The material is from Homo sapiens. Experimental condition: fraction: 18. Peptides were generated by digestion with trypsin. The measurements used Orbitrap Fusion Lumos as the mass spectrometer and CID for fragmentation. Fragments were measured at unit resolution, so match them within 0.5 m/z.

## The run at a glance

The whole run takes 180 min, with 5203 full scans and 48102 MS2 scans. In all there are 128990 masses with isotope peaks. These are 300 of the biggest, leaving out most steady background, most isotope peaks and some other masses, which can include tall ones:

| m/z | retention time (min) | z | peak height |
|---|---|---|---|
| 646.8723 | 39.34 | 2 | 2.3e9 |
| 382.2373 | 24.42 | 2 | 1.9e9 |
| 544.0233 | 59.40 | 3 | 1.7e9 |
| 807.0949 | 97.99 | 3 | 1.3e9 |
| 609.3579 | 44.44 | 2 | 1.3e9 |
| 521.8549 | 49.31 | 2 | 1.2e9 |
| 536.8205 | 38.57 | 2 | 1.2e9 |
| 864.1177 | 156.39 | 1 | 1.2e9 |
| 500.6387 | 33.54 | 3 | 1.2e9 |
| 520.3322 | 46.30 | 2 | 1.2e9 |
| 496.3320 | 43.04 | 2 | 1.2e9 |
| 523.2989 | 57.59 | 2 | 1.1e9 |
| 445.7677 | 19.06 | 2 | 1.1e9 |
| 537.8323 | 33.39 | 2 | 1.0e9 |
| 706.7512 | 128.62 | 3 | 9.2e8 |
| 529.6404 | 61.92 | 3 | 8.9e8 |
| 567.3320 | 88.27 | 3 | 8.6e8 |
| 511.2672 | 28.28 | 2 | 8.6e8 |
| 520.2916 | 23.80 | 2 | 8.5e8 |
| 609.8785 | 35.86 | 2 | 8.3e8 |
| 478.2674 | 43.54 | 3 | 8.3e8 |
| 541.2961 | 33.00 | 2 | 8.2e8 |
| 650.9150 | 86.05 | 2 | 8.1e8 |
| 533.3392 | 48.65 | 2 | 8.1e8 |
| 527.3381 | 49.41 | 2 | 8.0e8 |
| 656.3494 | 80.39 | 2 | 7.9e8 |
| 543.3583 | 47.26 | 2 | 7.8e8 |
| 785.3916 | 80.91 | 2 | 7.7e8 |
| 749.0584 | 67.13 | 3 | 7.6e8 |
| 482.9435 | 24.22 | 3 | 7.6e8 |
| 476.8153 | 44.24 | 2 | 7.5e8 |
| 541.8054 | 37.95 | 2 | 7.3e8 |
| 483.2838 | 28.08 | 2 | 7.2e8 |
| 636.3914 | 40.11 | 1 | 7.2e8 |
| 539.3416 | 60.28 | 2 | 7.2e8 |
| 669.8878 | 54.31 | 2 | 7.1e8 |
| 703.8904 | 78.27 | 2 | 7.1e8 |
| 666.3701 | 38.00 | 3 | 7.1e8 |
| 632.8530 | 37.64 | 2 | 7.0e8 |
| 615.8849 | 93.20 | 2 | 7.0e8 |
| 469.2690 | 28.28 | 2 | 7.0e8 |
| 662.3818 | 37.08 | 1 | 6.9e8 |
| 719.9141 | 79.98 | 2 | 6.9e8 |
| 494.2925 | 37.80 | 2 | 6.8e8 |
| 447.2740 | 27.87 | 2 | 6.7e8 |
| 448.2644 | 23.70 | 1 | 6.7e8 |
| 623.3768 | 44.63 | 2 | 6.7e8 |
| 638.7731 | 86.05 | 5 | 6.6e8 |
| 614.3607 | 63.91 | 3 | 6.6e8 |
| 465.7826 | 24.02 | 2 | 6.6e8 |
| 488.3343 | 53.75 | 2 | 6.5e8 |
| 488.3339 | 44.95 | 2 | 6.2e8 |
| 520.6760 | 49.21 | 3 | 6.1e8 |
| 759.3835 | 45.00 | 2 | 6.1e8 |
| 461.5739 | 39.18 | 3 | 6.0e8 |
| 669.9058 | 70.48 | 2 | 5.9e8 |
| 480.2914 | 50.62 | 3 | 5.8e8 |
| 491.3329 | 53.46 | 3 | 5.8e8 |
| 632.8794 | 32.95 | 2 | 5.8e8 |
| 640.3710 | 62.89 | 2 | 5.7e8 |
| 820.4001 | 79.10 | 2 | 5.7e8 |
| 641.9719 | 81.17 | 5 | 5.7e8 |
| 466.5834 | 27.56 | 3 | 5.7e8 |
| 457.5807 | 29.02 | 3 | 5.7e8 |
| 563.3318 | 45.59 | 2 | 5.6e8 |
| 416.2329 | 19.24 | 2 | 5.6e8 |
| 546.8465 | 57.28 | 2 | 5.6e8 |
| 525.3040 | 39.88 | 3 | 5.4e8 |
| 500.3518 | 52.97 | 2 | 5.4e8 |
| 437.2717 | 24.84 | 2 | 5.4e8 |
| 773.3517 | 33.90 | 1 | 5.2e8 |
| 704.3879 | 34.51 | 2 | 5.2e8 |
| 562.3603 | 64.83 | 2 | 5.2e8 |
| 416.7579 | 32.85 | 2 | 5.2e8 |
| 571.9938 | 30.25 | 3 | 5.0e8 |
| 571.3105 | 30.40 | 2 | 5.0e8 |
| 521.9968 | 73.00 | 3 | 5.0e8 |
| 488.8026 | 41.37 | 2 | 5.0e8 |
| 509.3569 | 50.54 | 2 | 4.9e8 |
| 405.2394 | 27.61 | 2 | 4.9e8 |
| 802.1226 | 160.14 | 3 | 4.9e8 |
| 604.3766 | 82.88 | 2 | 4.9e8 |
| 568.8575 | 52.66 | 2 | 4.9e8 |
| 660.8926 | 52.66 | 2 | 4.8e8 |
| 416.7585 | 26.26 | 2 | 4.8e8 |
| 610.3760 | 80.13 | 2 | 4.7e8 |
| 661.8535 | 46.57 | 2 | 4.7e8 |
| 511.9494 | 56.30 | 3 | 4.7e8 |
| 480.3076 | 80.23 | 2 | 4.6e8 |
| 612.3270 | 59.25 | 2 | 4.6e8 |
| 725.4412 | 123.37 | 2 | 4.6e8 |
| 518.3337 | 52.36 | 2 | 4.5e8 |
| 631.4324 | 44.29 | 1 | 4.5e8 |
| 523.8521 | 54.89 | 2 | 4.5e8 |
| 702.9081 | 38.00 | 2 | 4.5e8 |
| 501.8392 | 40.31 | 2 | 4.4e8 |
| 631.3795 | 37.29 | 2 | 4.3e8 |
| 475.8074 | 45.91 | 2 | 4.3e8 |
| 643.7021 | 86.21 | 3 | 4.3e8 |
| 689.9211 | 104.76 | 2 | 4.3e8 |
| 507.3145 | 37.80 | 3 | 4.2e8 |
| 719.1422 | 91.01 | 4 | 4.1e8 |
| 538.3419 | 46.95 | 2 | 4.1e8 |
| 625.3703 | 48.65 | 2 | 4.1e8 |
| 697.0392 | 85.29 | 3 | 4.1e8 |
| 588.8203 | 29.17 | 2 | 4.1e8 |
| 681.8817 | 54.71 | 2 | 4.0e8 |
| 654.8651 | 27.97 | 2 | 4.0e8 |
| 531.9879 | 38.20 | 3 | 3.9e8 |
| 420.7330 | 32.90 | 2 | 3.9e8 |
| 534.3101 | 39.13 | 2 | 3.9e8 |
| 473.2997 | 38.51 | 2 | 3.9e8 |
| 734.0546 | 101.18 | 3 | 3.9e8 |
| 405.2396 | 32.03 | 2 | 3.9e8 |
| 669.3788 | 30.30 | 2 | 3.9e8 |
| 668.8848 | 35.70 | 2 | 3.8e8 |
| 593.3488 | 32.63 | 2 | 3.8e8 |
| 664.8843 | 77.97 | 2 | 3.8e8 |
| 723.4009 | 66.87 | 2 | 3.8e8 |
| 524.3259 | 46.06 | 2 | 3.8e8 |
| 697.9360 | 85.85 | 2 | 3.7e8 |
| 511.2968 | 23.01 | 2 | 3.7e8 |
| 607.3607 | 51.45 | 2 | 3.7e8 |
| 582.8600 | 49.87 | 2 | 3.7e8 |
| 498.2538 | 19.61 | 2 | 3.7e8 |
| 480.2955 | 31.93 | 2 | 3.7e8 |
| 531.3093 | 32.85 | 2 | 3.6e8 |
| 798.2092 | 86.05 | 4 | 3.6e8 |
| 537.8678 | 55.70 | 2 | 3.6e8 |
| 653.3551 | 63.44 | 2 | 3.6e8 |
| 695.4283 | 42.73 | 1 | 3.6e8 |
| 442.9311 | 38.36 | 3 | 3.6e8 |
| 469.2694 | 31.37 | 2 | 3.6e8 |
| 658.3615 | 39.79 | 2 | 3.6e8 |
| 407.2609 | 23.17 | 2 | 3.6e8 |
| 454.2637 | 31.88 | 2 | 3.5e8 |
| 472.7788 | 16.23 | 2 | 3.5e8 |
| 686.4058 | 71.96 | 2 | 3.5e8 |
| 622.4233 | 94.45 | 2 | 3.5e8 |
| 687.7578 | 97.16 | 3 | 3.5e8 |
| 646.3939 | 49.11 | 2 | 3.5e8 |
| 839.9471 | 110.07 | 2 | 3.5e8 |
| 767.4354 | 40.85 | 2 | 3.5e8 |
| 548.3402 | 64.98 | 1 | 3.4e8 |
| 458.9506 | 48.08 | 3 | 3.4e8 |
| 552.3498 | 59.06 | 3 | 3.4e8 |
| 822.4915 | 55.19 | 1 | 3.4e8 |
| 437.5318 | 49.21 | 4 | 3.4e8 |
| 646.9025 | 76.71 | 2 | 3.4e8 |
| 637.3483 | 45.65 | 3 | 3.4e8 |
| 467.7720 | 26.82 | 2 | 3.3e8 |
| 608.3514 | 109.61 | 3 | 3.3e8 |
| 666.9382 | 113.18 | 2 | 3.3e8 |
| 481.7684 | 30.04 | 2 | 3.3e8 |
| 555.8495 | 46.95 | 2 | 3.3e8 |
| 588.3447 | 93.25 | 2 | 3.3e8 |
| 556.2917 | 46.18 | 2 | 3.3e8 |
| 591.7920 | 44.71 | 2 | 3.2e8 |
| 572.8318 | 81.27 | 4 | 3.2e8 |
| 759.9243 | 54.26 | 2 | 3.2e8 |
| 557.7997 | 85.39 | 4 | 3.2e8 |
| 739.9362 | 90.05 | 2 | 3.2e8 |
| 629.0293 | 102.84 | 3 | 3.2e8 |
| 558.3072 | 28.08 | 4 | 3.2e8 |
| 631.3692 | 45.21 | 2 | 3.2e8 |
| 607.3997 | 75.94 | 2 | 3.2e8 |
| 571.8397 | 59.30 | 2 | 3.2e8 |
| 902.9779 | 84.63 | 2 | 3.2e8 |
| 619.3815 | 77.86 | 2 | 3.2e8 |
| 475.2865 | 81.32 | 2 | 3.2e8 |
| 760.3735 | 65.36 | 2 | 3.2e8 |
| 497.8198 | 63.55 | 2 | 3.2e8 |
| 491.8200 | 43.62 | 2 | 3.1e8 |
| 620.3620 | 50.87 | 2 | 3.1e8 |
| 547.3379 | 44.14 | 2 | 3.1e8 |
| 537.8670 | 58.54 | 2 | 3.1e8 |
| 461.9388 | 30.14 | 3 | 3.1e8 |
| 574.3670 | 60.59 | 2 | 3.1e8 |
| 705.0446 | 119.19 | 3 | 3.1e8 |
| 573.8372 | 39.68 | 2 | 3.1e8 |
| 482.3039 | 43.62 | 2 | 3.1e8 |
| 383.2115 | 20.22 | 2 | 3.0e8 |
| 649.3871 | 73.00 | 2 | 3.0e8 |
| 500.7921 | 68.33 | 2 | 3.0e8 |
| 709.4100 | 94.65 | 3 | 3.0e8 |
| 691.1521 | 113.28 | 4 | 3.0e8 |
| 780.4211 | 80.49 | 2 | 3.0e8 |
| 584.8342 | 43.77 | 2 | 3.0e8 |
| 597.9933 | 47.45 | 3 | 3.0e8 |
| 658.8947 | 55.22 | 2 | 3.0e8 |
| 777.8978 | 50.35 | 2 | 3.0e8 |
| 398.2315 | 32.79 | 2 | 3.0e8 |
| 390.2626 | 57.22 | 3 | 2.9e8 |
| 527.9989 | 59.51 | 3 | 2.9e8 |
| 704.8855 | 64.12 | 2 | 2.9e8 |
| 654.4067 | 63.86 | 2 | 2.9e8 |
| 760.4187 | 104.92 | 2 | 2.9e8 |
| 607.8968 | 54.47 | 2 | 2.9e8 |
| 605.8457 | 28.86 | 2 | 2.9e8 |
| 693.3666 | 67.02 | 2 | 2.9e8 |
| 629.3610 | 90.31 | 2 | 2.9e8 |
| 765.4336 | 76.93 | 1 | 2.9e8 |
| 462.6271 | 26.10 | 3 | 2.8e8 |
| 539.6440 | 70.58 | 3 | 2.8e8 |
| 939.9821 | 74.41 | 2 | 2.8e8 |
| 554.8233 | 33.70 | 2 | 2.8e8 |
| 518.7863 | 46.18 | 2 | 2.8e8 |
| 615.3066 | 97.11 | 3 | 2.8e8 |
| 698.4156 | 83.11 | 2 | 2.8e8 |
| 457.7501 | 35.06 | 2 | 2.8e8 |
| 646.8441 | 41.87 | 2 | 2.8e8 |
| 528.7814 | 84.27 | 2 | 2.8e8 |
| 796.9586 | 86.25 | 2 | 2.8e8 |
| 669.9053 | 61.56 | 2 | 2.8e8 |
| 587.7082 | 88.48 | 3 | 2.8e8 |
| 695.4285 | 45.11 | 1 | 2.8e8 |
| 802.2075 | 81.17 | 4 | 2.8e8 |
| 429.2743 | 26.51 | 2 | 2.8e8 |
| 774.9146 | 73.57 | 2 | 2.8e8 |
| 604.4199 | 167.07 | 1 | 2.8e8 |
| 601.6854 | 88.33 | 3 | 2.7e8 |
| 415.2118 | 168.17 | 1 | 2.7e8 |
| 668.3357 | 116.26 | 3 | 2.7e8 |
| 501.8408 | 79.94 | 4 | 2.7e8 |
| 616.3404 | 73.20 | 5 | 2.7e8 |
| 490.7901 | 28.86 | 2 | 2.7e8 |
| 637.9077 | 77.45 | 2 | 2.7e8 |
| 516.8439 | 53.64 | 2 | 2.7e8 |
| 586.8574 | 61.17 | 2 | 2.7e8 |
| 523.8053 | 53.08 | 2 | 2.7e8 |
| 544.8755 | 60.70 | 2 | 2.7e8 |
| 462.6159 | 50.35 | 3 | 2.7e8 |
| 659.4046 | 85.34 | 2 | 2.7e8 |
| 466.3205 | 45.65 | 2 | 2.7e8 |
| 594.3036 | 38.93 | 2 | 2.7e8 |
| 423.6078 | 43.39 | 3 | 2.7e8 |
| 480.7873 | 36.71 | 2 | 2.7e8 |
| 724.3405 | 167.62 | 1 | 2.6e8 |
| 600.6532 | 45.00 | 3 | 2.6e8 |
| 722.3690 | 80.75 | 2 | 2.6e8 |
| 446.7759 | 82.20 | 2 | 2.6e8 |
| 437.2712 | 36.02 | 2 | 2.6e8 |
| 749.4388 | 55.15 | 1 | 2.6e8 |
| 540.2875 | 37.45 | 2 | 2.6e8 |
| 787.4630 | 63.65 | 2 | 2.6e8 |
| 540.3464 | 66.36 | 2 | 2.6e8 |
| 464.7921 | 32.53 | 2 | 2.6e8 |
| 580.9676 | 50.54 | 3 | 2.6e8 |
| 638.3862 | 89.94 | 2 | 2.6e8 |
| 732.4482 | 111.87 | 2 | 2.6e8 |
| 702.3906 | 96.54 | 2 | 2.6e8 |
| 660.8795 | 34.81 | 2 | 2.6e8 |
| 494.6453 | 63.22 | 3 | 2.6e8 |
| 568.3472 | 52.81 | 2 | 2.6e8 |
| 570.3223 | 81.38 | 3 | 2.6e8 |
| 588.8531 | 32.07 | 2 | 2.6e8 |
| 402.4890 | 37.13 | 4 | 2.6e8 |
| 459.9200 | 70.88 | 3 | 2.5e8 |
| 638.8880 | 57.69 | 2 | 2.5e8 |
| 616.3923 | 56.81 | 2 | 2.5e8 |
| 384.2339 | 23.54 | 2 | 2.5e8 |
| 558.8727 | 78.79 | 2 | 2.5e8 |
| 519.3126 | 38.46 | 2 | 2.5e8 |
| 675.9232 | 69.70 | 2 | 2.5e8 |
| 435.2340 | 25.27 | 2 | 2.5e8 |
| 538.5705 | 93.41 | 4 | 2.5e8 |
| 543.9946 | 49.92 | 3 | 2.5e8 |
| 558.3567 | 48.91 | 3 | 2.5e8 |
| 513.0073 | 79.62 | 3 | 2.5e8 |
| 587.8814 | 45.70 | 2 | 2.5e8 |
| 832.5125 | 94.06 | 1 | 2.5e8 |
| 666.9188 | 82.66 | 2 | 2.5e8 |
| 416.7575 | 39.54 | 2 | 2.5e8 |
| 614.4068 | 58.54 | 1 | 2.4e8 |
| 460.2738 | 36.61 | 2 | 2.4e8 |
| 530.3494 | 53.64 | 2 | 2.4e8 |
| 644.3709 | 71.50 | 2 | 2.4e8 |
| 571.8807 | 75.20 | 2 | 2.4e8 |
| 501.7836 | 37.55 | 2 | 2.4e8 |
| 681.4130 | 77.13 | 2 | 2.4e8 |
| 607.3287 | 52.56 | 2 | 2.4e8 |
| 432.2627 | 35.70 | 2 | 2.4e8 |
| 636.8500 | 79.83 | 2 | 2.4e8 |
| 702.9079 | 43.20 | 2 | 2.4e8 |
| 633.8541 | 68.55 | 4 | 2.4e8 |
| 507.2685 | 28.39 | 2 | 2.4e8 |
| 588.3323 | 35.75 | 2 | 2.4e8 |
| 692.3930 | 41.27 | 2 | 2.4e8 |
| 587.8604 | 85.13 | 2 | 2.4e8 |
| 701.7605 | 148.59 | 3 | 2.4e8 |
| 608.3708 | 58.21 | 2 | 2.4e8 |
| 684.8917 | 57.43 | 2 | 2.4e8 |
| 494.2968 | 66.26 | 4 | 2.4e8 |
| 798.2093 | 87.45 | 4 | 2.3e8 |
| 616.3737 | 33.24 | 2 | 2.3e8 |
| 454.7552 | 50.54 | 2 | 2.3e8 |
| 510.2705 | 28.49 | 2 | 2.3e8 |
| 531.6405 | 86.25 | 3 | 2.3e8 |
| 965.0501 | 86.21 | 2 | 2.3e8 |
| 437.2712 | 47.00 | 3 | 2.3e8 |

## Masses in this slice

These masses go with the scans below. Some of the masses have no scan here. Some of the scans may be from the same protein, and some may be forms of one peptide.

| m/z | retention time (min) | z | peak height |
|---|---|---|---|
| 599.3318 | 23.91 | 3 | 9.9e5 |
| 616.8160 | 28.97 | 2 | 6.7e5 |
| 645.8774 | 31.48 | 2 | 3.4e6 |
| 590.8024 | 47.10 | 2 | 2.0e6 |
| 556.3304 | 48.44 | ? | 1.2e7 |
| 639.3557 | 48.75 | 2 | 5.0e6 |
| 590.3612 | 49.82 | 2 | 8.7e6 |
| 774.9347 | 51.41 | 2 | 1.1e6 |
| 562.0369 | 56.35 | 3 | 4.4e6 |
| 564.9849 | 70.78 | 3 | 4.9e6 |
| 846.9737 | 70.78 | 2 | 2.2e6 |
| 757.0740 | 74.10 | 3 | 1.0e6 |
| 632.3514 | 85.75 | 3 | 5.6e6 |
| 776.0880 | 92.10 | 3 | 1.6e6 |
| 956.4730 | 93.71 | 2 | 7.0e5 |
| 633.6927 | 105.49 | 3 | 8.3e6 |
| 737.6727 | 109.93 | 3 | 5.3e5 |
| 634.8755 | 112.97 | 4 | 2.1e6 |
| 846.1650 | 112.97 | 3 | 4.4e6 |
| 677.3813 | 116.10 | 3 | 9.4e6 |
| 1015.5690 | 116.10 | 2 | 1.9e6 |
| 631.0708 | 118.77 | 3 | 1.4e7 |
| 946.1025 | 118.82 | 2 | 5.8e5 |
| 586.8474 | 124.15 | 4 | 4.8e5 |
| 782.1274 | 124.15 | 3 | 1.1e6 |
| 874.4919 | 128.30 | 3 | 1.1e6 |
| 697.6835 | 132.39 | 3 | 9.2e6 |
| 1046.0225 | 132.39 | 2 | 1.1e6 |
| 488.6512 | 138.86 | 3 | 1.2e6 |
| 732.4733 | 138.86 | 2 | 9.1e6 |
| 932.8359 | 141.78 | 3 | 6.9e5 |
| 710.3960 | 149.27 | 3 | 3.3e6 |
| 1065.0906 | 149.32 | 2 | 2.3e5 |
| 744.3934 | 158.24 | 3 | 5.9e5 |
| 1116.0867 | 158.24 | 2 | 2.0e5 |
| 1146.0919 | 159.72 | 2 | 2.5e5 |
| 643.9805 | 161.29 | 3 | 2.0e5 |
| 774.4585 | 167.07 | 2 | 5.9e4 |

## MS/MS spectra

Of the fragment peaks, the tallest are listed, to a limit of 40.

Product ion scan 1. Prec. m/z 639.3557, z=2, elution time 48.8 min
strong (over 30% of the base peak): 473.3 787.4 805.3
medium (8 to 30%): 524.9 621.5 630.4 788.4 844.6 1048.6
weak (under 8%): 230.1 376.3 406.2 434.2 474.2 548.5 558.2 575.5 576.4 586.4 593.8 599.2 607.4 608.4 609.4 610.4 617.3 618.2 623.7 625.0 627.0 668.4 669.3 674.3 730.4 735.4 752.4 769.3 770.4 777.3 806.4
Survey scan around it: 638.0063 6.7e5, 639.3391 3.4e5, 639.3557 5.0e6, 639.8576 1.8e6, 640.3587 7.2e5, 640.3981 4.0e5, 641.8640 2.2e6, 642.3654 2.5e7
Fragment annotation: {"376.3": "y1", "548.5": "y3", "805.3": "y5", "473.3": "b2", "730.4": "b4", "630.4": "parent-H2O 2+", "474.2": "b2 isotope", "806.4": "y5 isotope"}
Matches:
1. [TMT6plex]-GWAWDGK[TMT6plex], probability 0.35
Source protein: Gamma-aminobutyric acid receptor subunit alpha-2 (GABRA2, P47869) (or a close relative), if the peptide is right

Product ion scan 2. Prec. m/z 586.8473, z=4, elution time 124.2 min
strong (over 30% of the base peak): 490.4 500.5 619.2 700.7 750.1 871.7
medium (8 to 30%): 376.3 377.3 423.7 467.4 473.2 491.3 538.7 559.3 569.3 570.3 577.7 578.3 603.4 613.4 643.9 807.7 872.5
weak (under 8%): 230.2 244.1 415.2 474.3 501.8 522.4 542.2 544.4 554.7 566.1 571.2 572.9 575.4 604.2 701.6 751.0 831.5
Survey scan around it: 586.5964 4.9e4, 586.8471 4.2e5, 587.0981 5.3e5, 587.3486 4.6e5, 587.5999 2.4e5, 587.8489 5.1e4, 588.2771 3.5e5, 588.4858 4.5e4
Fragment annotation: {"376.3": "y1", "490.4": "y2", "603.4": "y3", "423.7": "y5 2+", "522.4": "b5 2+", "643.9": "b7 2+", "700.7": "b8 2+", "750.1": "b9 2+", "807.7": "b10 2+", "871.7": "b11 2+", "569.3": "b3-H2O", "559.3": "a3", "491.3": "y2 isotope"}
Matches:
1. [TMT6plex]-LEDK[TMT6plex]VENLVDQLNK[TMT6plex], probability 0.99
Source protein: Thyroid receptor-interacting protein 11 (TRIP11, Q15643)

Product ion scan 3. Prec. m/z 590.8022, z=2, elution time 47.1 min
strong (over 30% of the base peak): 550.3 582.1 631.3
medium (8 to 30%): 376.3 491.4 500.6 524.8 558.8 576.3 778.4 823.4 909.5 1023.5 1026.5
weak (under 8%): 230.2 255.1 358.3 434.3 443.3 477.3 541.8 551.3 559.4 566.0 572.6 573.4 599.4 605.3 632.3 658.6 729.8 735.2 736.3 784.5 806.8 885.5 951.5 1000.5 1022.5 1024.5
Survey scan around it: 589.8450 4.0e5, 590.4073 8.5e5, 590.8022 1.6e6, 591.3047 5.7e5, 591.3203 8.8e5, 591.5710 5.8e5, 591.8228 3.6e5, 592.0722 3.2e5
Fragment annotation: {"550.3": "y4", "823.4": "y7", "358.3": "b1", "631.3": "b4", "778.4": "b5", "909.5": "b6", "255.1": "y2-NH3", "582.1": "parent-H2O 2+", "551.3": "y4 isotope", "632.3": "b4 isotope"}
Matches:
1. [TMT6plex]-QSADFMPR, probability 0.99
Source protein: Atypical kinase COQ8B, mitochondrial (COQ8B, Q96D53)

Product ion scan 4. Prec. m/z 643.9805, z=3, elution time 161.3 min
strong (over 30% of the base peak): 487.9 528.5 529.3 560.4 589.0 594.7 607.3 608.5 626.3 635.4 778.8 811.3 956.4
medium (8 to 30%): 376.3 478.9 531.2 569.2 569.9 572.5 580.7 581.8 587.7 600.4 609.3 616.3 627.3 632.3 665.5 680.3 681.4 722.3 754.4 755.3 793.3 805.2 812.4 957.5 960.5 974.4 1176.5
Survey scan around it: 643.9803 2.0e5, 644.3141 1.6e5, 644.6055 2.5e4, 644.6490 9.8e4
Fragment annotation: {"607.3": "y5", "754.4": "y6", "811.3": "y7", "974.4": "y8", "487.9": "y8 2+", "569.2": "y9 2+", "680.3": "b4", "793.3": "b5", "956.4": "b6", "560.4": "b7 2+", "1176.5": "b8", "589.0": "b8 2+", "805.2": "b12 2+", "478.9": "y8-H2O 2+ or b6 2+", "681.4": "b4 isotope", "755.3": "y6 isotope", "812.4": "y7 isotope", "957.5": "b6 isotope"}
Matches:
1. [TMT6plex]-ADC[Trioxidation]ILYYGFGDIFR, probability 0.35
Source protein: ATP-dependent DNA helicase Q1 (RECQL, P46063), if the peptide is right

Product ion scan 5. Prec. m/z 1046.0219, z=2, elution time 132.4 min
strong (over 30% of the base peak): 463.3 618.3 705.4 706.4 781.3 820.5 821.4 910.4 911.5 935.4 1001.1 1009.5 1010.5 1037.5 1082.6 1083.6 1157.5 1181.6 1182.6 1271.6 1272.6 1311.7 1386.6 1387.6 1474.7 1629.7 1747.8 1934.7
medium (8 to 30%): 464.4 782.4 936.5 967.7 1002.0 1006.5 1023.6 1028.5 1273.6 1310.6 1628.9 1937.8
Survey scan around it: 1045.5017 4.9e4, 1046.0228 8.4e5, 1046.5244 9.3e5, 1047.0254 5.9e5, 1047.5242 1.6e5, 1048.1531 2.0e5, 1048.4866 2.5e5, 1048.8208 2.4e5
Fragment annotation: {"463.3": "y2", "705.4": "y4", "820.5": "y5", "935.4": "y6", "1082.6": "y7", "1181.6": "y8", "1310.6": "y9", "618.3": "b3", "781.3": "b4", "910.4": "b5", "1009.5": "b6", "1271.6": "b8", "1386.6": "b9", "1628.9": "b11", "464.4": "y2 isotope", "706.4": "y4 isotope", "936.5": "y6 isotope", "1010.5": "b6 isotope"}
Matches:
1. [TMT6plex]-DC[Carbamidomethyl]LYEVFDDLESK[TMT6plex], probability 0.99
Source protein: Protein FAM118B (FAM118B, Q9BPY3)

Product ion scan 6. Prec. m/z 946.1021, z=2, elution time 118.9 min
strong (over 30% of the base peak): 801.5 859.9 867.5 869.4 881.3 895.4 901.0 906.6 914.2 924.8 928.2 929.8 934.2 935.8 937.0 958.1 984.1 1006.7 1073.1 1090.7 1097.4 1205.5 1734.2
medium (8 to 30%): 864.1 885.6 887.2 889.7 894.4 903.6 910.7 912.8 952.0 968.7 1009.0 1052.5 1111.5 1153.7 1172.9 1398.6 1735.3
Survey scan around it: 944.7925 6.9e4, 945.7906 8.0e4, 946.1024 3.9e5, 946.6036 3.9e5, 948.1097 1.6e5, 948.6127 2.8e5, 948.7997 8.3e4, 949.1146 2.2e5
Fragment annotation: {"1090.7": "y7", "1205.5": "y8", "801.5": "b3", "937.0": "parent-H2O 2+"}
Matches:
1. [TMT6plex]-VK[TMT6plex]DILQNVFK[TMT6plex], probability 0.90
Source protein: ATP-dependent DNA helicase Q1 (RECQL, P46063)

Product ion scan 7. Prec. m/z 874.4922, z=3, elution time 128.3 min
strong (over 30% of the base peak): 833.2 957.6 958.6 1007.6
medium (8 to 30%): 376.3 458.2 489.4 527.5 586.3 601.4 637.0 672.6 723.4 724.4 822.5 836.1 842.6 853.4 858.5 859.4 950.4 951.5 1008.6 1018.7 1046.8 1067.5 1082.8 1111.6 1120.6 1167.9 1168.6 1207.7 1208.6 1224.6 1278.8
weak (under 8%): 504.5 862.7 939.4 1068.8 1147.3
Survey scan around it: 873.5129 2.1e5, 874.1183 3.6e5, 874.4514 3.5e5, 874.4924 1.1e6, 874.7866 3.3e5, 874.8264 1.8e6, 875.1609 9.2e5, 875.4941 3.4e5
Fragment annotation: {"458.2": "y4", "586.3": "y5", "723.4": "y6", "822.5": "y7", "1007.6": "y9", "504.5": "y9 2+", "1120.6": "y10", "1207.7": "y11", "1278.8": "y12", "833.2": "y16 2+", "1147.3": "y22 2+", "858.5": "b6", "957.6": "b7", "637.0": "b10 2+", "672.6": "b11 2+", "1018.7": "b18 2+", "1082.8": "b19 2+", "1167.9": "b21 2+", "1224.6": "b22 2+", "939.4": "b7-H2O", "950.4": "b17 2+ or y8", "1111.6": "y21 2+ or b20 2+", "724.4": "y6 isotope", "859.4": "b6 isotope", "958.6": "b7 isotope", "1008.6": "y9 isotope", "1208.6": "y11 isotope"}
Matches:
1. [TMT6plex]-VASLEEVPFAAASIGQVHQGLLR, probability 0.99
Source protein: Atypical kinase COQ8B, mitochondrial (COQ8B, Q96D53)

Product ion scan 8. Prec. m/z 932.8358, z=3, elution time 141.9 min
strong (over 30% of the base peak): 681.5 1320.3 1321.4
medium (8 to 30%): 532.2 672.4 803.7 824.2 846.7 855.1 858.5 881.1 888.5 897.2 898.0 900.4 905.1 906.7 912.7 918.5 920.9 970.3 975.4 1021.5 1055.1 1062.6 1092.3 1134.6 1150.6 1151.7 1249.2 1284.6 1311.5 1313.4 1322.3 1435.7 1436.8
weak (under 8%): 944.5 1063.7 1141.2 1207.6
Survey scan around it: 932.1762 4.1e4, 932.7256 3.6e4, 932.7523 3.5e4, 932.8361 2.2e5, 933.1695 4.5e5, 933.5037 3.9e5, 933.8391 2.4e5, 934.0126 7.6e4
Fragment annotation: {"1141.2": "y21 2+", "1151.7": "b11"}
Matches:
1. [TMT6plex]-TSPAPGGPAGEGPLQSLTC[Carbamidomethyl]LIGEK[TMT6plex] isolated at M+1, probability 0.50
2. [TMT6plex]-TSPAPGGPAGEGPLQ[Deamidated]SLTC[Carbamidomethyl]LIGEK[TMT6plex], probability 0.05
3. [TMT6plex]-TPLMYC[Carbamidomethyl]VLADRLDC[Carbamidomethyl]ADALLK[TMT6plex], probability 0.05
Source protein: Activated CDC42 kinase 1 (TNK2, Q07912), if the peptide is right

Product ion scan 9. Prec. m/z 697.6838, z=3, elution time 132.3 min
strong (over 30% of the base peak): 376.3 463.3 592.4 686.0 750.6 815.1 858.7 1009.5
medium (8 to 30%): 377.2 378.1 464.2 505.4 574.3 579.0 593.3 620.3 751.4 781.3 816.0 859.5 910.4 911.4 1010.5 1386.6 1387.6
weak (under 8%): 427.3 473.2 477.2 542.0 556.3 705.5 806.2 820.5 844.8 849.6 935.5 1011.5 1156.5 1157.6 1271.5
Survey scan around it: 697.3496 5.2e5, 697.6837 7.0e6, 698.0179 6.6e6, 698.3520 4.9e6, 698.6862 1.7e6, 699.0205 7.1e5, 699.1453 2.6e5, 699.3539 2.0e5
Same neutral mass as scan 5, at another charge and at about the same time. Recurring here: scan 5's b5, b6, b8, b9, y2, y4, y5 and y6.
Fragment annotation: {"376.3": "y1", "463.3": "y2", "592.4": "y3", "705.5": "y4", "820.5": "y5", "935.5": "y6", "542.0": "y7 2+", "781.3": "b4", "910.4": "b5", "1009.5": "b6", "1156.5": "b7", "579.0": "b7 2+", "1271.5": "b8", "1386.6": "b9", "750.6": "b10 2+", "815.1": "b11 2+", "858.7": "b12 2+", "574.3": "y3-H2O", "849.6": "b12-H2O 2+", "477.2": "a2", "505.4": "b6 2+ or b2", "377.2": "y1 isotope", "464.2": "y2 isotope", "593.3": "y3 isotope", "911.4": "b5 isotope", "1010.5": "b6 isotope", "1387.6": "b9 isotope"}
Matches:
1. [TMT6plex]-DC[Carbamidomethyl]LYEVFDDLESK[TMT6plex], probability 0.99
Source protein: Protein FAM118B (FAM118B, Q9BPY3)

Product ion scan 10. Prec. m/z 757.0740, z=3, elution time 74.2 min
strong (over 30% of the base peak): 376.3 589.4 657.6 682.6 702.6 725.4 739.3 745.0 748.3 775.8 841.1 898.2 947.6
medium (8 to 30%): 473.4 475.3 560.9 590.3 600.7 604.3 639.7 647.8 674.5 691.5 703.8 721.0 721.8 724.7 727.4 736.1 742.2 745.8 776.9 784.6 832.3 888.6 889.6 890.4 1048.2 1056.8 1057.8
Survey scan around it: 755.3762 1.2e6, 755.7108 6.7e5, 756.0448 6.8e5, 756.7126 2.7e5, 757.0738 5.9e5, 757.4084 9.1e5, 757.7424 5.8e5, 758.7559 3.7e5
Fragment annotation: {"376.3": "y1", "475.3": "y2", "589.4": "y3", "702.6": "y4", "888.6": "y5", "560.9": "b8 2+", "604.3": "b9 2+", "647.8": "b10 2+", "784.6": "b12 2+", "841.1": "b13 2+", "898.2": "b14 2+", "947.6": "b15 2+", "674.5": "b4-NH3", "682.6": "b11-H2O 2+", "691.5": "b4 or b11 2+", "590.3": "y3 isotope"}
Matches:
1. [TMT6plex]-HLPNSNNNSSSWLNVK[TMT6plex], probability 0.99
Source protein: Pleckstrin homology domain-containing family G member 3 (PLEKHG3, A1L390)

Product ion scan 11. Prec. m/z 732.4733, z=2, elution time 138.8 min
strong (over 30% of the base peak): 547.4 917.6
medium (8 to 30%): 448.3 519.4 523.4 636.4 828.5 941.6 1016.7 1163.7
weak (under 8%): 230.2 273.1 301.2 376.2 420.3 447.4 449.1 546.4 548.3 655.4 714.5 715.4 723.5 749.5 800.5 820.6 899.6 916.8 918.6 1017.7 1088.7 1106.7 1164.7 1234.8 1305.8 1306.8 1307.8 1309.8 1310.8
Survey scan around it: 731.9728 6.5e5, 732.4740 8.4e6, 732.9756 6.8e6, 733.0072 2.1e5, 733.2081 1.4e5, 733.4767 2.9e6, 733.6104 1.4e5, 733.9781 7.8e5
Fragment annotation: {"376.2": "y1", "523.4": "y2", "636.4": "y3", "749.5": "y4", "820.6": "y5", "917.6": "y6", "1016.7": "y7", "1163.7": "y8", "301.2": "b1", "448.3": "b2", "547.4": "b3", "715.4": "b5", "828.5": "b6", "941.6": "b7", "1088.7": "b8", "420.3": "a2", "519.4": "a3", "723.5": "parent-H2O 2+", "449.1": "b2 isotope", "548.3": "b3 isotope", "918.6": "y6 isotope", "1017.7": "y7 isotope", "1164.7": "y8 isotope"}
Matches:
1. [TMT6plex]-AFVPAILFK[TMT6plex], probability 0.99
Source protein: Regulator of nonsense transcripts 2 (UPF2, Q9HAU5)

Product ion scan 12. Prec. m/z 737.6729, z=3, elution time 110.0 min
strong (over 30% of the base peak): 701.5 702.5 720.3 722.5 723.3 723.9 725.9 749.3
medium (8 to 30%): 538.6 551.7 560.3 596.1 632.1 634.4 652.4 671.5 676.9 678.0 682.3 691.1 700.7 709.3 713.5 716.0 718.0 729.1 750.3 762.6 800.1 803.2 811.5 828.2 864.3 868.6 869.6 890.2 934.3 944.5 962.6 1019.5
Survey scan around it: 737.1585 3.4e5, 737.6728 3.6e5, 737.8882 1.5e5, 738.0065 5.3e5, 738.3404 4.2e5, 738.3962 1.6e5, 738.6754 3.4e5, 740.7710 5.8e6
Fragment annotation: -
Matches: unidentified

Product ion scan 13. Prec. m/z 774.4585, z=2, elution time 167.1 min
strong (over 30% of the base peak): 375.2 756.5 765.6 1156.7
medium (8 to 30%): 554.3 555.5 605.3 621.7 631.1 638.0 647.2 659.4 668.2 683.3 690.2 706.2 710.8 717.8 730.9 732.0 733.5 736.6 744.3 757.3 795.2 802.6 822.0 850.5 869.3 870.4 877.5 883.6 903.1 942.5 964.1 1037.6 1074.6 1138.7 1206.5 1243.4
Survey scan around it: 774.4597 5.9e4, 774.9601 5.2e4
Fragment annotation: -
Matches: none found

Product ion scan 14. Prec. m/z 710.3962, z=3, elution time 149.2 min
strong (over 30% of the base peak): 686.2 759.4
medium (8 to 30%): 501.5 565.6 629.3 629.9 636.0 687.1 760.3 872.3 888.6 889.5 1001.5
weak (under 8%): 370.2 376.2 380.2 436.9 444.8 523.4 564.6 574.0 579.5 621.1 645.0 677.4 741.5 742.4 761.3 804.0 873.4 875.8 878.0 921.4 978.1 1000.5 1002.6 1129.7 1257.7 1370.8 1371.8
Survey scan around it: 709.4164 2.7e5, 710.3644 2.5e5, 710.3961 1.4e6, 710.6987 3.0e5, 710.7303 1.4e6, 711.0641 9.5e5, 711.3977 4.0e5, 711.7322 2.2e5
Fragment annotation: {"759.4": "y6", "380.2": "y6 2+", "872.3": "y7", "436.9": "y7 2+", "1000.5": "y8", "564.6": "y9 2+", "741.5": "b5", "888.6": "b6", "1001.5": "b7", "1129.7": "b8", "565.6": "b8 2+", "1257.7": "b9", "629.3": "b9 2+", "1370.8": "b10", "686.2": "b10 2+", "978.1": "b15 2+", "370.2": "y3-H2O", "760.3": "y6 isotope", "873.4": "y7 isotope", "889.5": "b6 isotope", "1002.6": "b7 isotope", "1371.8": "b10 isotope"}
Matches:
1. [TMT6plex]-LIVDAFLQQLPNC[Carbamidomethyl]VNR, probability 0.90
Source protein: Regulator of nonsense transcripts 2 (UPF2, Q9HAU5)

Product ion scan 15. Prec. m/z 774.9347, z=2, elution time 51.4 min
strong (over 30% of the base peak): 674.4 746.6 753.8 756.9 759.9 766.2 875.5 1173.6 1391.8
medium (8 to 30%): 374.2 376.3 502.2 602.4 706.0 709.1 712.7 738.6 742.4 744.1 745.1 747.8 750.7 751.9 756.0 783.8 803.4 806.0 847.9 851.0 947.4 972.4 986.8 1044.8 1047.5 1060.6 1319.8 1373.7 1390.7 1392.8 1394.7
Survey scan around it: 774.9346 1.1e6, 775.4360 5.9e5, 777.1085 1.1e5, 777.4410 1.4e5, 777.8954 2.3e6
Fragment annotation: {"376.3": "y1", "602.4": "y3", "746.6": "y5", "875.5": "y6", "1047.5": "y8", "374.2": "b2", "502.2": "b3", "674.4": "b5", "803.4": "b6", "947.4": "b8", "1060.6": "b9", "1173.6": "b10", "766.2": "parent-H2O 2+"}
Matches:
1. [TMT6plex]-GSQGDEGSLLK[TMT6plex], probability 0.99
Source protein: WD repeat-containing protein 62 (WDR62, O43379)

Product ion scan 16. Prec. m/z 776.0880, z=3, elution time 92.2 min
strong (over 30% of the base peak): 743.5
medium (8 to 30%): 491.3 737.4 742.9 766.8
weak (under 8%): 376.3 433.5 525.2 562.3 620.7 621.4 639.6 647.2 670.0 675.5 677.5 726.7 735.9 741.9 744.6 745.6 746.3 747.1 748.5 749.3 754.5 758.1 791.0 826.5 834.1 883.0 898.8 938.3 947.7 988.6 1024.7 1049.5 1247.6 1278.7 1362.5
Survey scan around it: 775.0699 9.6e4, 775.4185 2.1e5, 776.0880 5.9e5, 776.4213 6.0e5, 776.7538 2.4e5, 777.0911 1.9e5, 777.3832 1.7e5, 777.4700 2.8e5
Fragment annotation: {"376.3": "y1", "433.5": "y2", "562.3": "y3", "675.5": "y4", "746.3": "y5", "988.6": "y7", "1247.6": "y10", "1362.5": "y11", "670.0": "b8 2+", "791.0": "b10 2+", "826.5": "b11 2+", "883.0": "b12 2+", "491.3": "b5-H3PO4 2+", "620.7": "b8-H3PO4 2+", "677.5": "b9-H3PO4 2+", "741.9": "b10-H3PO4 2+", "834.1": "b12-H3PO4 2+", "898.8": "b13-H3PO4 2+", "743.5": "parent-H3PO4 3+"}
Matches:
1. [TMT6plex]-K[TMT6plex]LPS[Phospho]DSGDLEALEGK[TMT6plex], probability 0.90
Source protein: Ribosome quality control complex subunit NEMF (NEMF, O60524)

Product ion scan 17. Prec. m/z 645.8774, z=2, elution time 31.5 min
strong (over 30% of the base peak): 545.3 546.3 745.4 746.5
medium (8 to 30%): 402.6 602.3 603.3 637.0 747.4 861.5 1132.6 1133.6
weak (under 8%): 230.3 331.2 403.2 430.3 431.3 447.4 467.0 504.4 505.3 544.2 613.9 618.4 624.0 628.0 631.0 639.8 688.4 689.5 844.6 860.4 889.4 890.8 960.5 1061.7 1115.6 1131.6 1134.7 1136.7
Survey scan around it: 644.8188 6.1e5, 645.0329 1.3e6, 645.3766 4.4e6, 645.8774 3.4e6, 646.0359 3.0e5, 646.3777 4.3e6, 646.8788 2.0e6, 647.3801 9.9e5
Fragment annotation: -
Matches: no confident match

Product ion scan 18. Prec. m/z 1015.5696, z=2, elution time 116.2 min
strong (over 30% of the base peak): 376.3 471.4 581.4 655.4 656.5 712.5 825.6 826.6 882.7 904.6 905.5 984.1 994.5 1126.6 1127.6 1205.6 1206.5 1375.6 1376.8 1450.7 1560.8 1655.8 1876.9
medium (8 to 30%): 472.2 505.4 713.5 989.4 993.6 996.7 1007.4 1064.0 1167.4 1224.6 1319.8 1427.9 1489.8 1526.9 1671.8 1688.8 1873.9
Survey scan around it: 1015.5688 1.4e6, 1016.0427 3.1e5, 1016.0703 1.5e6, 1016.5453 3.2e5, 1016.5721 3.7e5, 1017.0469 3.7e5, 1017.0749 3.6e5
Fragment annotation: {"376.3": "y1", "505.4": "y2", "904.6": "y5", "1205.6": "y8", "1375.6": "y10", "471.4": "b2", "655.4": "b4", "712.5": "b5", "825.6": "b6", "882.7": "b7", "1126.6": "b9", "993.6": "b8-H2O", "1007.4": "parent-NH3 2+", "1206.5": "y8 isotope"}
Matches:
1. [TMT6plex]-IQALGLGEDWNVEK[TMT6plex], probability 0.99
Source protein: Procollagen-lysine,2-oxoglutarate 5-dioxygenase 1 (PLOD1, Q02809)

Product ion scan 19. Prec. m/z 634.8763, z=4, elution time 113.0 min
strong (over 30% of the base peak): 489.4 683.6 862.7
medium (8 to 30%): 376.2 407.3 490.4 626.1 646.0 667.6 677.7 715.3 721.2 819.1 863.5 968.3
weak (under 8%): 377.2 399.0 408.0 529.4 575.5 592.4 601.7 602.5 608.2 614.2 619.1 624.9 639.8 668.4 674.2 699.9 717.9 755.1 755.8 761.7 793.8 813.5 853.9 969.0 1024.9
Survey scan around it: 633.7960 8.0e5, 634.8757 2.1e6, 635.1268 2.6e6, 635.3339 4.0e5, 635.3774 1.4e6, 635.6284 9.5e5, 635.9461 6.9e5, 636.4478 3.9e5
Fragment annotation: {"376.2": "y1", "489.4": "y2", "529.4": "b5 2+", "667.6": "b7 2+", "717.9": "b8 2+", "761.7": "b9 2+", "819.1": "b10 2+", "862.7": "b11 2+", "968.3": "b13 2+", "407.3": "y5 2+ or b3-H2O 2+", "377.2": "y1 isotope", "490.4": "y2 isotope"}
Matches:
1. [TMT6plex]-K[TMT6plex]EDLIYLTSDSPNILK[TMT6plex], probability 0.99
Source protein: tRNA methyltransferase 10 homolog A (TRMT10A, Q8TBZ6)

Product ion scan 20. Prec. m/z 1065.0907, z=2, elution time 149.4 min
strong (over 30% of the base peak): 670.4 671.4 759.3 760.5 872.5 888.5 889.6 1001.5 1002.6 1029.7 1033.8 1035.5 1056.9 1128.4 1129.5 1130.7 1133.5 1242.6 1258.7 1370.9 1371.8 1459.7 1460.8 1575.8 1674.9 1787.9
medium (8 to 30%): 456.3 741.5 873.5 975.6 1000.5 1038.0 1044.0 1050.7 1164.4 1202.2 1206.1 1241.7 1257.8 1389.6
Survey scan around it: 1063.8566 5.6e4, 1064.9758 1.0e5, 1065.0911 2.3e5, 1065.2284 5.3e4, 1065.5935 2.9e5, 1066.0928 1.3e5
The same neutral mass as scan 14, in a different charge state and at about the same time. Shared peaks include scan 14's b6, b7, b8, b9, b10, y6, y7 and y8.
Fragment annotation: {"759.3": "y6", "872.5": "y7", "1000.5": "y8", "1128.4": "y9", "1241.7": "y10", "1459.7": "y12", "456.3": "b2", "670.4": "b4", "741.5": "b5", "888.5": "b6", "1001.5": "b7", "1129.5": "b8", "1257.8": "b9", "1370.9": "b10", "1056.9": "parent-NH3 2+", "671.4": "b4 isotope", "873.5": "y7 isotope", "1130.7": "b8 isotope"}
Matches:
1. [TMT6plex]-LIVDAFLQQLPNC[Carbamidomethyl]VNR, probability 0.99
Source protein: Regulator of nonsense transcripts 2 (UPF2, Q9HAU5)

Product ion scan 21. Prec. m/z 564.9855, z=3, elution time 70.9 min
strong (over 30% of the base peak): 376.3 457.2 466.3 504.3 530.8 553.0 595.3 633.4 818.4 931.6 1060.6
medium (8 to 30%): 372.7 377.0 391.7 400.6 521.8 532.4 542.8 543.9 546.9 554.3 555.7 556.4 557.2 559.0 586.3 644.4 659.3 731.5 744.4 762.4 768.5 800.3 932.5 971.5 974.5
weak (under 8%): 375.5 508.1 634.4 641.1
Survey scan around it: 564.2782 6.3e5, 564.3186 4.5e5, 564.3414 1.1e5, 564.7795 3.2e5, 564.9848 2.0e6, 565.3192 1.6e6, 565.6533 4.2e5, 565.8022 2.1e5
Fragment annotation: {"376.3": "y1", "504.3": "y2", "633.4": "y3", "762.4": "y4", "557.2": "b3", "644.4": "b4", "731.5": "b5", "818.4": "b6", "931.6": "b7", "466.3": "b7 2+", "1060.6": "b8", "530.8": "b8 2+", "595.3": "b9 2+", "659.3": "b10 2+", "744.4": "y4-H2O", "457.2": "b7-H2O 2+", "521.8": "b8-H2O 2+", "586.3": "b9-H2O 2+", "559.0": "parent-H2O 3+", "634.4": "y3 isotope", "932.5": "b7 isotope"}
Matches:
1. [TMT6plex]-DVLSSSLEEQK[TMT6plex], probability 0.99
Source protein: Thyroid receptor-interacting protein 11 (TRIP11, Q15643)

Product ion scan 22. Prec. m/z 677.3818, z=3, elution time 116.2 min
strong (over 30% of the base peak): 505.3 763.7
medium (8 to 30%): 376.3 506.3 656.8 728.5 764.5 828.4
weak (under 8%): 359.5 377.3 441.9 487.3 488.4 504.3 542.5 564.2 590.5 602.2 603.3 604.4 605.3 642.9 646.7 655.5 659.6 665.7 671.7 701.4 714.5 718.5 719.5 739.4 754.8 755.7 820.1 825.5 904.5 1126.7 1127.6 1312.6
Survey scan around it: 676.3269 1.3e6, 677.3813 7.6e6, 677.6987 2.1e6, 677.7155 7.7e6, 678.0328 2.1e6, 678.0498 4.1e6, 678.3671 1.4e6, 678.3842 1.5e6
The same neutral mass as scan 18, in a different charge state and at about the same time. Shared peaks include that scan's b4, b6, b9, y1 and y2.
Fragment annotation: {"376.3": "y1", "505.3": "y2", "604.4": "y3", "718.5": "y4", "655.5": "b4", "825.5": "b6", "1126.7": "b9", "656.8": "b10 2+", "763.7": "b12 2+", "828.4": "b13 2+", "487.3": "y2-H2O", "671.7": "parent-H2O 3+", "377.3": "y1 isotope", "605.3": "y3 isotope", "719.5": "y4 isotope", "1127.6": "b9 isotope"}
Matches:
1. [TMT6plex]-IQALGLGEDWNVEK[TMT6plex], probability 0.99
Source protein: Procollagen-lysine,2-oxoglutarate 5-dioxygenase 1 (PLOD1, Q02809)

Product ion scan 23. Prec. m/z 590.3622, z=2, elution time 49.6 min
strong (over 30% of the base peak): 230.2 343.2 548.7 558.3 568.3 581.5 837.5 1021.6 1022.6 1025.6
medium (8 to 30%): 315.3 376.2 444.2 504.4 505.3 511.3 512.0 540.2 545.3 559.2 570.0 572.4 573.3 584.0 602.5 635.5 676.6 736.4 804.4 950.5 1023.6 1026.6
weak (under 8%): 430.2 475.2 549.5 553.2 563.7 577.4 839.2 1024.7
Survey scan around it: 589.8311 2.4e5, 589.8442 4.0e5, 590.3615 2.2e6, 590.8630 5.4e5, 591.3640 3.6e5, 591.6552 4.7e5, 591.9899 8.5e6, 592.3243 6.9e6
Fragment annotation: {"376.2": "y1", "475.2": "y2", "558.3": "b4", "804.4": "b6", "540.2": "b4-H2O", "581.5": "parent-H2O 2+", "559.2": "b4 isotope"}
Matches:
1. [TMT6plex]-AGSIM[Oxidation]VK[TMT6plex], probability 0.30
Source protein: Arylsulfatase F (ARSF, P54793), if the peptide is right

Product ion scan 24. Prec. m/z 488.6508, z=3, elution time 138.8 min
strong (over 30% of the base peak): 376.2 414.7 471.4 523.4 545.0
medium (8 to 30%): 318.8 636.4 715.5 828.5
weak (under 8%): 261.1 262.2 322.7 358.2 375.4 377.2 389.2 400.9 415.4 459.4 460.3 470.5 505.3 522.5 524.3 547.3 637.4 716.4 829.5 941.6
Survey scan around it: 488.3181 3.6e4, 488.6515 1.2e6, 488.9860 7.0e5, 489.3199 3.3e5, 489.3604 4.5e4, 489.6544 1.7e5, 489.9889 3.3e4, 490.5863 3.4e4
The same neutral mass as scan 11, at another charge and at about the same time. Shared peaks include scan 11's b3, b5, b6, b7, y1, y2 and y3.
Fragment annotation: {"376.2": "y1", "523.4": "y2", "636.4": "y3", "318.8": "y3 2+", "375.4": "y4 2+", "547.3": "b3", "715.5": "b5", "828.5": "b6", "414.7": "b6 2+", "941.6": "b7", "471.4": "b7 2+", "545.0": "b8 2+", "377.2": "y1 isotope", "524.3": "y2 isotope", "637.4": "y3 isotope", "716.4": "b5 isotope", "829.5": "b6 isotope"}
Matches:
1. [TMT6plex]-AFVPAILFK[TMT6plex], probability 0.99
Source protein: Regulator of nonsense transcripts 2 (UPF2, Q9HAU5)

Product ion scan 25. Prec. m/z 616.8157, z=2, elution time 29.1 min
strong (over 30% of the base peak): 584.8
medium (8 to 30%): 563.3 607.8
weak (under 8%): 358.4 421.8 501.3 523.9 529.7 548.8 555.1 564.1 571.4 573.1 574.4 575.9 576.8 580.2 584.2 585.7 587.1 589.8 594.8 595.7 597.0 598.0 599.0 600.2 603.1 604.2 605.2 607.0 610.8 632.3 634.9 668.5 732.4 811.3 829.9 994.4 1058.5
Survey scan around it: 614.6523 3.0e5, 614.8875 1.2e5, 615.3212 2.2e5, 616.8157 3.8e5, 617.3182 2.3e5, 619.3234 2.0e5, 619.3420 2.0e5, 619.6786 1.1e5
Fragment annotation: -
Matches: not identified

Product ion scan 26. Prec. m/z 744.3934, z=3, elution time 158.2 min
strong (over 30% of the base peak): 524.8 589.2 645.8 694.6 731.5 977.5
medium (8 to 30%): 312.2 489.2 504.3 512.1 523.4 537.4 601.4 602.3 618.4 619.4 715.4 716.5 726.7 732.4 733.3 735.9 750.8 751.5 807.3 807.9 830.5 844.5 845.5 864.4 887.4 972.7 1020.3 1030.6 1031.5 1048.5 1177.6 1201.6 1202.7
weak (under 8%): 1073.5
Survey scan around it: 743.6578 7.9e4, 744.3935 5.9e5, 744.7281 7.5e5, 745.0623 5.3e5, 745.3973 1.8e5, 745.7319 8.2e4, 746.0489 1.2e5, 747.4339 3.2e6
Fragment annotation: {"504.3": "y4", "618.4": "y5", "731.5": "y6", "844.5": "y7", "1030.6": "y8", "715.4": "b5", "830.5": "b6", "887.4": "b7", "1073.5": "b8", "537.4": "b8 2+", "1201.6": "b9", "601.4": "b9 2+", "694.6": "b10 2+", "750.8": "b11 2+", "864.4": "b13 2+", "972.7": "b15 2+", "1020.3": "b16-H2O 2+", "619.4": "y5 isotope", "732.4": "y6 isotope", "845.5": "y7 isotope", "1031.5": "y8 isotope", "1202.7": "b9 isotope"}
Matches:
1. [TMT6plex]-GDTVIDGWQWLINDTLR, probability 0.99
Source protein: Tubulin-specific chaperone D (TBCD, Q9BTW9)

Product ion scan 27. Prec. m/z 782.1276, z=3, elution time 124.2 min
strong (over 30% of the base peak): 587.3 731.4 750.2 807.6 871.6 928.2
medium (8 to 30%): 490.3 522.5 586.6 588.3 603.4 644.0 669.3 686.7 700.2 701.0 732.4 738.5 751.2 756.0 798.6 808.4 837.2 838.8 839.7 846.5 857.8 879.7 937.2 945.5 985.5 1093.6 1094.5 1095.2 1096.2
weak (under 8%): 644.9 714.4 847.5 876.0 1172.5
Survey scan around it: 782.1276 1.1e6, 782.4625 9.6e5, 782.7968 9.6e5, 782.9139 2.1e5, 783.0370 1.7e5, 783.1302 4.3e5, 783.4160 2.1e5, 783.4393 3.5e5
Same neutral mass as scan 2, in a different charge state and at about the same time. Shared peaks include that scan's b5 2+, b7 2+, b9 2+, b10 2+, b11 2+, y2 and y3.
Fragment annotation: {"490.3": "y2", "603.4": "y3", "731.4": "y4", "846.5": "y5", "945.5": "y6", "701.0": "y10 2+", "879.7": "y11 2+", "937.2": "y12 2+", "522.5": "b5 2+", "644.0": "b7 2+", "750.2": "b9 2+", "807.6": "b10 2+", "871.6": "b11 2+", "928.2": "b12 2+", "985.5": "b13 2+", "714.4": "y4-NH3", "798.6": "b10-H2O 2+", "587.3": "b3 or y8 2+", "732.4": "y4 isotope", "847.5": "y5 isotope"}
Matches:
1. [TMT6plex]-LEDK[TMT6plex]VENLVDQLNK[TMT6plex], probability 0.99
Source protein: Thyroid receptor-interacting protein 11 (TRIP11, Q15643)

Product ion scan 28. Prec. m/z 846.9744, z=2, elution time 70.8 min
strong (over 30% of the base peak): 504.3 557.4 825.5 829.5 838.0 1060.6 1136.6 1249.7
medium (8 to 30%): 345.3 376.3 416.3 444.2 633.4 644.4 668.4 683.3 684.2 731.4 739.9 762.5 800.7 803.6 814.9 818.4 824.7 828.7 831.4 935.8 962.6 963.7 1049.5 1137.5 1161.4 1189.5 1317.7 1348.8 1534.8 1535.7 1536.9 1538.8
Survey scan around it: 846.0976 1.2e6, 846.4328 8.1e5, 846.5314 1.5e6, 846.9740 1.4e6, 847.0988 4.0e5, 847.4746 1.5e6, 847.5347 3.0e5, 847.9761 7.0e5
The same neutral mass as scan 21, at another charge and at about the same time. Recurring here: that scan's b4, b5, b6, b8, y1, y2, y3 and y4.
Fragment annotation: {"376.3": "y1", "504.3": "y2", "633.4": "y3", "762.5": "y4", "962.6": "y6", "1049.5": "y7", "1136.6": "y8", "1249.7": "y9", "1348.8": "y10", "345.3": "b1", "444.2": "b2", "557.4": "b3", "644.4": "b4", "731.4": "b5", "818.4": "b6", "1060.6": "b8", "1189.5": "b9", "1317.7": "b10", "416.3": "a2", "838.0": "parent-H2O 2+", "963.7": "y6 isotope", "1137.5": "y8 isotope"}
Matches:
1. [TMT6plex]-DVLSSSLEEQK[TMT6plex], probability 0.99
Source protein: Thyroid receptor-interacting protein 11 (TRIP11, Q15643)

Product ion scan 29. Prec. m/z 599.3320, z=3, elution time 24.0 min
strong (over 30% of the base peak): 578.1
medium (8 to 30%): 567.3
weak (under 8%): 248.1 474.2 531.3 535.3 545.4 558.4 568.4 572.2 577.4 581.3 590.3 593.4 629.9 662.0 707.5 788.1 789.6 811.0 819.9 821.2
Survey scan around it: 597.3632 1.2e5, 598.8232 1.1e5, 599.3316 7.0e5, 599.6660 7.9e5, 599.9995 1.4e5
Fragment annotation: {"662.0": "y8 2+", "474.2": "b2", "545.4": "b6 2+"}
Matches:
1. [TMT6plex]-EDSGNK[TMT6plex]PM[Oxidation]SK[TMT6plex], probability 0.90
Source protein: Survival of motor neuron-related-splicing factor 30 (SMNDC1, O75940)

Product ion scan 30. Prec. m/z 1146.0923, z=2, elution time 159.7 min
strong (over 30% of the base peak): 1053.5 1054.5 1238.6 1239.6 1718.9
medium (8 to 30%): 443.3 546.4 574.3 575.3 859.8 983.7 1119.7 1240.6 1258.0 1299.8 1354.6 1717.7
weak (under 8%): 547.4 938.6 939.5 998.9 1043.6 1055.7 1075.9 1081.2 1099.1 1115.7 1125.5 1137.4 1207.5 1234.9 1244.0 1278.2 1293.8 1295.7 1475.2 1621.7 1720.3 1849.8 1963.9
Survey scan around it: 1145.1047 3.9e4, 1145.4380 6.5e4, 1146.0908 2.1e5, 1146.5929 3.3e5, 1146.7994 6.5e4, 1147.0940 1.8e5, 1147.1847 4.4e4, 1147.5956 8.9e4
Fragment annotation: {"1238.6": "y10", "1717.7": "y15", "859.8": "y15 2+", "443.3": "b2", "574.3": "b3", "938.6": "b7", "1053.5": "b8", "546.4": "a3", "575.3": "b3 isotope", "1054.5": "b8 isotope"}
Matches:
1. [TMT6plex]-VNMPPAVDPAEFFVLMER, probability 0.60
Source protein: Small ribosomal subunit protein mS26 (MRPS26, Q9BYN8), if the peptide is right

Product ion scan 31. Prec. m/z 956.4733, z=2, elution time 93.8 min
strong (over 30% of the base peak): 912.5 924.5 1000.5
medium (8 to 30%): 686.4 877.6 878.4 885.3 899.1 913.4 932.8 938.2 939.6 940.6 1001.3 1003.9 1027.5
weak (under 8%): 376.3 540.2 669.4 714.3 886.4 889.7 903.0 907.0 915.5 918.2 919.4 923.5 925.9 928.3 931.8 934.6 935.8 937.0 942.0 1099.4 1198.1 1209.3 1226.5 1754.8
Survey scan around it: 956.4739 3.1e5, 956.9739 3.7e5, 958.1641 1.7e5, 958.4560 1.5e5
Fragment annotation: {"376.3": "y1", "686.4": "y3", "912.5": "y5", "1027.5": "y6", "540.2": "b2", "885.3": "b5", "1000.5": "b6", "886.4": "b5 isotope", "913.4": "y5 isotope", "1001.3": "b6 isotope"}
Matches:
1. [TMT6plex]-YFETDDPEFYK[TMT6plex], probability 0.99
Source protein: Apoptosis-resistant E3 ubiquitin protein ligase 1 (AREL1, O15033)

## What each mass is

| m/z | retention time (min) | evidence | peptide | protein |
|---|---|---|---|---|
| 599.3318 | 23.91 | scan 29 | [TMT6plex]-EDSGNK[TMT6plex]PM[Oxidation]SK[TMT6plex] | SMNDC1 |
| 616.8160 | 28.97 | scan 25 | not assigned | - |
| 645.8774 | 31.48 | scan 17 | not assigned | - |
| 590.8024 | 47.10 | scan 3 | [TMT6plex]-QSADFMPR | COQ8B |
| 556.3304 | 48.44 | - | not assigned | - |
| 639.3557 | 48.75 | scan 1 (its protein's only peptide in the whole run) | [TMT6plex]-GWAWDGK[TMT6plex] (only a guess) | GABRA2 (or a close relative), if the peptide is right (rests on one peptide) |
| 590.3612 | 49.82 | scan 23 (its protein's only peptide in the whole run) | [TMT6plex]-AGSIM[Oxidation]VK[TMT6plex] (only a guess) | ARSF, if the peptide is right (rests on one peptide) |
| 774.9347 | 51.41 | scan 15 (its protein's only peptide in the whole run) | [TMT6plex]-GSQGDEGSLLK[TMT6plex] | WDR62 (rests on one peptide) |
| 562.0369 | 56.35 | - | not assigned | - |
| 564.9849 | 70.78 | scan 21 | [TMT6plex]-DVLSSSLEEQK[TMT6plex] | TRIP11 |
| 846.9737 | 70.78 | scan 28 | [TMT6plex]-DVLSSSLEEQK[TMT6plex] | TRIP11 |
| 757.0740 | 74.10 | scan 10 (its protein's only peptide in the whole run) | [TMT6plex]-HLPNSNNNSSSWLNVK[TMT6plex] | PLEKHG3 (rests on one peptide) |
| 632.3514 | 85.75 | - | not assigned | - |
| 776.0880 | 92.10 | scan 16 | [TMT6plex]-K[TMT6plex]LPS[Phospho]DSGDLEALEGK[TMT6plex] | NEMF |
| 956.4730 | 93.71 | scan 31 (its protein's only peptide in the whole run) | [TMT6plex]-YFETDDPEFYK[TMT6plex] | AREL1 (rests on one peptide) |
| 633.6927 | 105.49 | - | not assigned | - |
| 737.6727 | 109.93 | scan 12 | not assigned | - |
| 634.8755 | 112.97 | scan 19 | [TMT6plex]-K[TMT6plex]EDLIYLTSDSPNILK[TMT6plex] | TRMT10A |
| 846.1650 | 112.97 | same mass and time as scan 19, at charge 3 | [TMT6plex]-K[TMT6plex]EDLIYLTSDSPNILK[TMT6plex] | TRMT10A |
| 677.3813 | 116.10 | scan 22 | [TMT6plex]-IQALGLGEDWNVEK[TMT6plex] | PLOD1 |
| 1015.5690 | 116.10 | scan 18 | [TMT6plex]-IQALGLGEDWNVEK[TMT6plex] | PLOD1 |
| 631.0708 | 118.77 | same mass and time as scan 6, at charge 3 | [TMT6plex]-VK[TMT6plex]DILQNVFK[TMT6plex] | RECQL |
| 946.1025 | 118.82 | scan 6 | [TMT6plex]-VK[TMT6plex]DILQNVFK[TMT6plex] | RECQL |
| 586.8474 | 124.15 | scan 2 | [TMT6plex]-LEDK[TMT6plex]VENLVDQLNK[TMT6plex] | TRIP11 |
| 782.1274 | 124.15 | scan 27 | [TMT6plex]-LEDK[TMT6plex]VENLVDQLNK[TMT6plex] | TRIP11 |
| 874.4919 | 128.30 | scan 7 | [TMT6plex]-VASLEEVPFAAASIGQVHQGLLR | COQ8B |
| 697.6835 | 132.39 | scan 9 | [TMT6plex]-DC[Carbamidomethyl]LYEVFDDLESK[TMT6plex] | FAM118B |
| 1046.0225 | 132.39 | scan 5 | [TMT6plex]-DC[Carbamidomethyl]LYEVFDDLESK[TMT6plex] | FAM118B |
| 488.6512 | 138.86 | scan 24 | [TMT6plex]-AFVPAILFK[TMT6plex] | UPF2 |
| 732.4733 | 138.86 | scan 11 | [TMT6plex]-AFVPAILFK[TMT6plex] | UPF2 |
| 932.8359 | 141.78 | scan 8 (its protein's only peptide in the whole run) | [TMT6plex]-TSPAPGGPAGEGPLQSLTC[Carbamidomethyl]LIGEK[TMT6plex] isolated at M+1 (uncertain) | TNK2, if the peptide is right (rests on one peptide) |
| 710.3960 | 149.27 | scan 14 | [TMT6plex]-LIVDAFLQQLPNC[Carbamidomethyl]VNR | UPF2 |
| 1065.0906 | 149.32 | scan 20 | [TMT6plex]-LIVDAFLQQLPNC[Carbamidomethyl]VNR | UPF2 |
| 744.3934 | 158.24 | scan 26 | [TMT6plex]-GDTVIDGWQWLINDTLR | TBCD |
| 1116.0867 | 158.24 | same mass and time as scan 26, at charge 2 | [TMT6plex]-GDTVIDGWQWLINDTLR | TBCD |
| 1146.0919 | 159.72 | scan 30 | [TMT6plex]-VNMPPAVDPAEFFVLMER (uncertain) | MRPS26, if the peptide is right |
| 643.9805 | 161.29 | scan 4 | [TMT6plex]-ADC[Trioxidation]ILYYGFGDIFR (only a guess) | RECQL, if the peptide is right |
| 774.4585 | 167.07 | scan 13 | not assigned | - |

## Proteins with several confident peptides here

- Scans 2, 21, 27 and 28: 2 peptides of Thyroid receptor-interacting protein 11 (TRIP11, Q15643). These scans cover residues 581-594 and 794-804 of its 1979 residues.
- Scans 3 and 7: 2 peptides of Atypical kinase COQ8B, mitochondrial (COQ8B, Q96D53). These scans cover residues 181-188 and 207-229 of its 544 residues.
- Scans 11, 14, 20 and 24: 2 peptides of Regulator of nonsense transcripts 2 (UPF2, Q9HAU5). These scans cover residues 476-484 and 566-581 of its 1272 residues.